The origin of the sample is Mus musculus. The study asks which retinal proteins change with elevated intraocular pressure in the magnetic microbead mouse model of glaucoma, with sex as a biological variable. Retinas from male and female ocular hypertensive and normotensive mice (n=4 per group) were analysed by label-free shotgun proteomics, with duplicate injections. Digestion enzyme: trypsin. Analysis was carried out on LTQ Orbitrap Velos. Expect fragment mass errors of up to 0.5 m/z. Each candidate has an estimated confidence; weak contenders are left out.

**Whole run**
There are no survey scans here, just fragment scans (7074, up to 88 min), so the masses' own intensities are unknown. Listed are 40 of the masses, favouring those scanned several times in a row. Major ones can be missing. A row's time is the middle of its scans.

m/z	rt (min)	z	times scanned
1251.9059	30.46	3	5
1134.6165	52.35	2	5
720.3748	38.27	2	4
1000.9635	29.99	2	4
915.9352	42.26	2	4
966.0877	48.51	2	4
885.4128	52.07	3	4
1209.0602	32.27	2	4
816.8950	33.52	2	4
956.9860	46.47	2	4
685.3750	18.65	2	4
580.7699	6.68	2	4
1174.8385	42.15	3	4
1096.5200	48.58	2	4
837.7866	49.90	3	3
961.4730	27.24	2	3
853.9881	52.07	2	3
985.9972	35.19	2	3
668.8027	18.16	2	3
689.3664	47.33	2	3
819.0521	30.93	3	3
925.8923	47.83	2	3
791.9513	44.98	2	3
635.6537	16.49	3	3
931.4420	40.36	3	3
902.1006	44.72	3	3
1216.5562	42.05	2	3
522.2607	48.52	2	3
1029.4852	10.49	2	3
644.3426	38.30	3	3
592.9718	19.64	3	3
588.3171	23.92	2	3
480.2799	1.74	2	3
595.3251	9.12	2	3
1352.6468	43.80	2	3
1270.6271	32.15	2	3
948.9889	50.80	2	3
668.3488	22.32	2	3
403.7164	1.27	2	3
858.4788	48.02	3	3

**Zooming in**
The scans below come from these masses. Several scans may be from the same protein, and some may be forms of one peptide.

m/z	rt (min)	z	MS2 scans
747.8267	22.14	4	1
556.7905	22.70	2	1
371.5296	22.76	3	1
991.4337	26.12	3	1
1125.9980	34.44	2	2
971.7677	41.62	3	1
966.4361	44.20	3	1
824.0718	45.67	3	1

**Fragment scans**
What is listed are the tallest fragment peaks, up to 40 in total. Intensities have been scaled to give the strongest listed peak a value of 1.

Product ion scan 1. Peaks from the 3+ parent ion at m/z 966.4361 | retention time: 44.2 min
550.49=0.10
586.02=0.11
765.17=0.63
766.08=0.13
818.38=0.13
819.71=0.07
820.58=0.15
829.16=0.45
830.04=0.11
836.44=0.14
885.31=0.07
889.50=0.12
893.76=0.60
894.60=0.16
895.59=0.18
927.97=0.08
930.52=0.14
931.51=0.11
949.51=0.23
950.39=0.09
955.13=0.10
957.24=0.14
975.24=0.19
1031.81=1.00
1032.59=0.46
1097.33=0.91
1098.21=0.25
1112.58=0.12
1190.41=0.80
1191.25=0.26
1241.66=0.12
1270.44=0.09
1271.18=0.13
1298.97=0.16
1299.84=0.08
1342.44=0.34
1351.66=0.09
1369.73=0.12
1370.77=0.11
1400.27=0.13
Top candidate: VDSGC(cam)WMLYEQPNFAGC(cam)QYFLRR, 99%
From: Gamma-crystallin E (Cryge, Q03740) (or a close relative)
Peak labels:
550.49 → y8^2+
586.02 → y9^2+
765.17 → y12^2+
829.16 → y13^2+
893.76 → y14^2+
975.24 → y15^2+
1031.81 → y16^2+
1097.33 → y17^2+
1190.41 → y18^2+
1270.44 → y19^2+
1298.97 → y20^2+
1342.44 → y21^2+
836.44 → b7
949.51 → b8
1112.58 → b9
1241.66 → b10
1369.73 → b11
818.38 → b7-H2O
1351.66 → b11-H2O
950.39 → b8 isotope
1370.77 → b11 isotope

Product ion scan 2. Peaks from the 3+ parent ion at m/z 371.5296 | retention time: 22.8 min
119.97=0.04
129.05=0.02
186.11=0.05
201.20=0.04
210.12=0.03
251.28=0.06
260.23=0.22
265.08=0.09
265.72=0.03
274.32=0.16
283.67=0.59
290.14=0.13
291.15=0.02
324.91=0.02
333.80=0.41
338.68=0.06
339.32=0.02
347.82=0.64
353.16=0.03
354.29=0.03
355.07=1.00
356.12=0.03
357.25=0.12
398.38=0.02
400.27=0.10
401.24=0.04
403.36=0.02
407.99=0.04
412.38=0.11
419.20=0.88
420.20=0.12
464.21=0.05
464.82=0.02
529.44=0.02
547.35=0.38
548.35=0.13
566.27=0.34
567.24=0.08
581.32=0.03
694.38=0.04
Top candidate: GKITFFEDR, 99%
From: Gamma-crystallin C (Crygc, Q61597) (or a close relative)
Peak labels:
290.14 → y2
419.20 → y3
210.12 → y3^2+
566.27 → y4
283.67 → y4^2+
357.25 → y5^2+
464.21 → y7^2+
186.11 → b2
400.27 → b4
547.35 → b5
274.32 → b5^2+
694.38 → b6
347.82 → b6^2+
412.38 → b7^2+
265.08 → b5-H2O^2+
338.68 → b6-H2O^2+
119.97 → immonium F
420.20 → y3 isotope
548.35 → b5 isotope
567.24 → y4 isotope

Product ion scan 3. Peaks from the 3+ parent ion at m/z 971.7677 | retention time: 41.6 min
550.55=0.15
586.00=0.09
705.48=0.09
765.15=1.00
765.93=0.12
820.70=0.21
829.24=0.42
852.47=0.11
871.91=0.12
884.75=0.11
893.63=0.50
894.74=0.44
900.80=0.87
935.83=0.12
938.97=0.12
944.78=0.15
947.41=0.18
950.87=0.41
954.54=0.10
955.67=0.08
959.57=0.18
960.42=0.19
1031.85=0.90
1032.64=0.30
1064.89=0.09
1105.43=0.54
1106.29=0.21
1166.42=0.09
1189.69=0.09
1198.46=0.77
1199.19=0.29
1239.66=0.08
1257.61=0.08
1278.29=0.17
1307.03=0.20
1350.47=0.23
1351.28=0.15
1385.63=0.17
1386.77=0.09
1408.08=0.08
Compared with scan 1, this peptide measures about 15.99 Da heavier. Recurring here: scan 1's y8^2+, y9^2+, y12^2+, y13^2+, y14^2+ and y16^2+. Shifted by that mass, divided by the ion's charge: scan 1's b10 to 1257.61, b11 to 1385.63, y17^2+ to 1105.43, y18^2+ to 1198.46, y19^2+ to 1278.29.
Top candidate: VDSGC(cam)WM(ox)LYEQPNFAGC(cam)QYFLRR, 99%
From: Gamma-crystallin E (Cryge, Q03740) (or a close relative)
Peak labels:
550.55 → y8^2+
586.00 → y9^2+
765.15 → y12^2+
829.24 → y13^2+
893.63 → y14^2+
1031.85 → y16^2+
1105.43 → y17^2+
1198.46 → y18^2+
1278.29 → y19^2+
1307.03 → y20^2+
1350.47 → y21^2+
900.80 → y21^3+
1408.08 → y22^2+
938.97 → y22^3+
1257.61 → b10
1385.63 → b11
947.41 → b8-H2O
852.47 → b7 or y19^3+
1386.77 → b11 isotope

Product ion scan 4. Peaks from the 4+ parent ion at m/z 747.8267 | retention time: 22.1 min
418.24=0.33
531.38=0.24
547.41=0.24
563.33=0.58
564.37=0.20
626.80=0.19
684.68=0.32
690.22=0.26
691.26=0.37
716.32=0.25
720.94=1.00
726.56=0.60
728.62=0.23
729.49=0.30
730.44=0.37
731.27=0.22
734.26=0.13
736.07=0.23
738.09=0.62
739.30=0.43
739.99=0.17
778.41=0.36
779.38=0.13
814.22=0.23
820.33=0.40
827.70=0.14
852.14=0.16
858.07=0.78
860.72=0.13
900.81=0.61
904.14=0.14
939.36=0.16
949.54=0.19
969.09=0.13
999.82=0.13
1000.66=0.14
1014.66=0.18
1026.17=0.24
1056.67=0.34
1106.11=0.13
Top candidate: LYEKEDHKGVMM(ox)ELSEDC(cam)SC(cam)IQDR, 50%; else LYEKEDHKGVM(ox)MELSEDC(cam)SC(cam)IQDR, 40%
From: Gamma-crystallin C (Crygc, Q61597)
Peak labels, taking the likeliest candidate:
418.24 → y3
531.38 → y4
691.26 → y5
860.72 → b14^2+
904.14 → b15^2+
1026.17 → b17^2+
684.68 → b17^3+
820.33 → b20^3+
858.07 → b21^3+
900.81 → b22^3+
730.44 → b12-H2O^2+
738.09 → y18^3+ or b18^3+
778.41 → y6 or b6
1106.11 → y18^2+ or b18^2+

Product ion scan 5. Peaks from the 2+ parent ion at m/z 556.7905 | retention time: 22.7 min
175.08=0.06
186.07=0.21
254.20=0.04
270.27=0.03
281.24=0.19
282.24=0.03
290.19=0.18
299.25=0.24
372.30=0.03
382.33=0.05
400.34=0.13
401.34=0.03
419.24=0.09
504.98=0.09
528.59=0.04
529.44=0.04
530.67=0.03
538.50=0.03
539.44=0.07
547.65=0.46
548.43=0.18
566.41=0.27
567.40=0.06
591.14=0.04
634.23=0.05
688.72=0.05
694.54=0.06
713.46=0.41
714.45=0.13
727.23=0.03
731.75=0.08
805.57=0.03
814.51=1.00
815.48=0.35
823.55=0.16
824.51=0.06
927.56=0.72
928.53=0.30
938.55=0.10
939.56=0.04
Same neutral mass as scan 2, at another charge and at about the same time. Recurring here: scan 2's b2, b4, b6, y2, y3 and y4.
Top candidate: GKITFFEDR, 99%
From: Gamma-crystallin C (Crygc, Q61597) (or a close relative)
Peak labels:
175.08 → y1
290.19 → y2
419.24 → y3
566.41 → y4
713.46 → y5
814.51 → y6
927.56 → y7
528.59 → y8^2+
186.07 → b2
299.25 → b3
400.34 → b4
694.54 → b6
823.55 → b7
938.55 → b8
281.24 → b3-H2O
382.33 → b4-H2O
529.44 → b5-H2O
805.57 → b7-H2O
372.30 → a4
547.65 → precursor-H2O^2+
567.40 → y4 isotope
714.45 → y5 isotope
815.48 → y6 isotope
824.51 → b7 isotope
928.53 → y7 isotope
939.56 → b8 isotope

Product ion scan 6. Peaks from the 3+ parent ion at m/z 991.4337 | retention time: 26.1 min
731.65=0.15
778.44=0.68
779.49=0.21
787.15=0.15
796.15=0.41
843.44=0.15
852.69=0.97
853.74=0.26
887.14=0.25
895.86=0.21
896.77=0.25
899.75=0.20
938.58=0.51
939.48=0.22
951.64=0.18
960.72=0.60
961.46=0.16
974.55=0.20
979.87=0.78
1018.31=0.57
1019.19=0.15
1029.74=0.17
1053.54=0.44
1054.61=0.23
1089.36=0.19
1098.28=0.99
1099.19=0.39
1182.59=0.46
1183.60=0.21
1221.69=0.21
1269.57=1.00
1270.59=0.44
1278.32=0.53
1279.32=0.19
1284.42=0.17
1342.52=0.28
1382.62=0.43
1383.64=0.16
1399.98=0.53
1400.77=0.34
Top candidate: LYEKEDHKGVMMELSEDC(cam)SC(cam)IQDR, 99%
From: Gamma-crystallin C (Crygc, Q61597)
Peak labels:
938.58 → y7
1053.54 → y8
1182.59 → y9
1269.57 → y10
1382.62 → y11
1029.74 → y17^2+
1284.42 → y21^2+
899.75 → y22^3+
731.65 → b12^2+
796.15 → b13^2+
852.69 → b14^2+
960.72 → b16^2+
1018.31 → b17^2+
1221.69 → b20^2+
1278.32 → b21^2+
1342.52 → b22^2+
1399.98 → b23^2+
787.15 → b13-H2O^2+
843.44 → b14-H2O^2+
951.64 → b16-H2O^2+
778.44 → y6 or b6
887.14 → b15-H2O^2+ or y14^2+
1098.28 → y18^2+ or b18^2+
939.48 → y7 isotope
1054.61 → y8 isotope
1183.60 → y9 isotope
1270.59 → y10 isotope
1383.64 → y11 isotope

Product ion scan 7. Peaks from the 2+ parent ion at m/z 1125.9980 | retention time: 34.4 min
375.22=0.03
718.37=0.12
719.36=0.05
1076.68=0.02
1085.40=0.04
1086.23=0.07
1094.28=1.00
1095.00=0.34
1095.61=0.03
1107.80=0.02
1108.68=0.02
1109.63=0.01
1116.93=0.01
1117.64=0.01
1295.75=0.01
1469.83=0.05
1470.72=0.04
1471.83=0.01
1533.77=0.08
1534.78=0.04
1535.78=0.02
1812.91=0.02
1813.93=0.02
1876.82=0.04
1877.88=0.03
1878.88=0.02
Top candidate: RGEYPDYQQWM(ox)GFSDSIR, 60%
From: Gamma-crystallin C (Crygc, Q61597) (or a close relative), if the peptide is right
Peak labels:
375.22 → y3
1533.77 → y12
718.37 → b6
1876.82 → b15
719.36 → b6 isotope
1534.78 → y12 isotope
1877.88 → b15 isotope

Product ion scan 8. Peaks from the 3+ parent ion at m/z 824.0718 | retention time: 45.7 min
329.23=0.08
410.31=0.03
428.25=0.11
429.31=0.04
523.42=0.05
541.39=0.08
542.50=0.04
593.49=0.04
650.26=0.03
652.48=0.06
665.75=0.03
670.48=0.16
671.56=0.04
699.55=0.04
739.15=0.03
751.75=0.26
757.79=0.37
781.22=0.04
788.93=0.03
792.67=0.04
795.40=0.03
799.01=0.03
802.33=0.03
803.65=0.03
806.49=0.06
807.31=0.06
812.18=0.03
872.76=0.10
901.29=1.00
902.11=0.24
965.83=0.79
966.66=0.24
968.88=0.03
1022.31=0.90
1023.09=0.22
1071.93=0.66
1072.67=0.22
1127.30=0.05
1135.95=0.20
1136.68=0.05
Top candidate: SLQVLEGC(cam)WVLYEMPNYRGR, 99%
From: Gamma-crystallin C (Crygc, Q61597)
Peak labels:
593.49 → y9^2+
792.67 → y12^2+
872.76 → y13^2+
901.29 → y14^2+
965.83 → y15^2+
1022.31 → y16^2+
1071.93 → y17^2+
1135.95 → y18^2+
757.79 → y18^3+
329.23 → b3
428.25 → b4
541.39 → b5
670.48 → b6
410.31 → b4-H2O
523.42 → b5-H2O
652.48 → b6-H2O
751.75 → y18-H2O^3+ or y18-NH3^3+
429.31 → b4 isotope
542.50 → b5 isotope
671.56 → b6 isotope

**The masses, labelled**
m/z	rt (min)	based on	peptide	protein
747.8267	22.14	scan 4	LYEKEDHKGVMM(ox)ELSEDC(cam)SC(cam)IQDR (site uncertain)	Crygc
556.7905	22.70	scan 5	GKITFFEDR	Crygc (or a close relative)
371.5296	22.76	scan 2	GKITFFEDR	Crygc (or a close relative)
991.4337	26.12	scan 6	LYEKEDHKGVMMELSEDC(cam)SC(cam)IQDR	Crygc
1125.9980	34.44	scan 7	RGEYPDYQQWM(ox)GFSDSIR (uncertain)	Crygc (or a close relative), if the peptide is right
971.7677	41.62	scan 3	VDSGC(cam)WM(ox)LYEQPNFAGC(cam)QYFLRR	Cryge (or a close relative)
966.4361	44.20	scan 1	VDSGC(cam)WMLYEQPNFAGC(cam)QYFLRR	Cryge (or a close relative)
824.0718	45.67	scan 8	SLQVLEGC(cam)WVLYEMPNYRGR	Crygc

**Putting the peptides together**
- Scans 2, 4, 5, 6 and 8: 3 peptides of Gamma-crystallin C (Crygc, Q61597). These scans cover residues 2-10, 92-115 and 123-142 of its 174 residues. 1 of the peptides could also come from a close relative. Scan 7 may belong here too.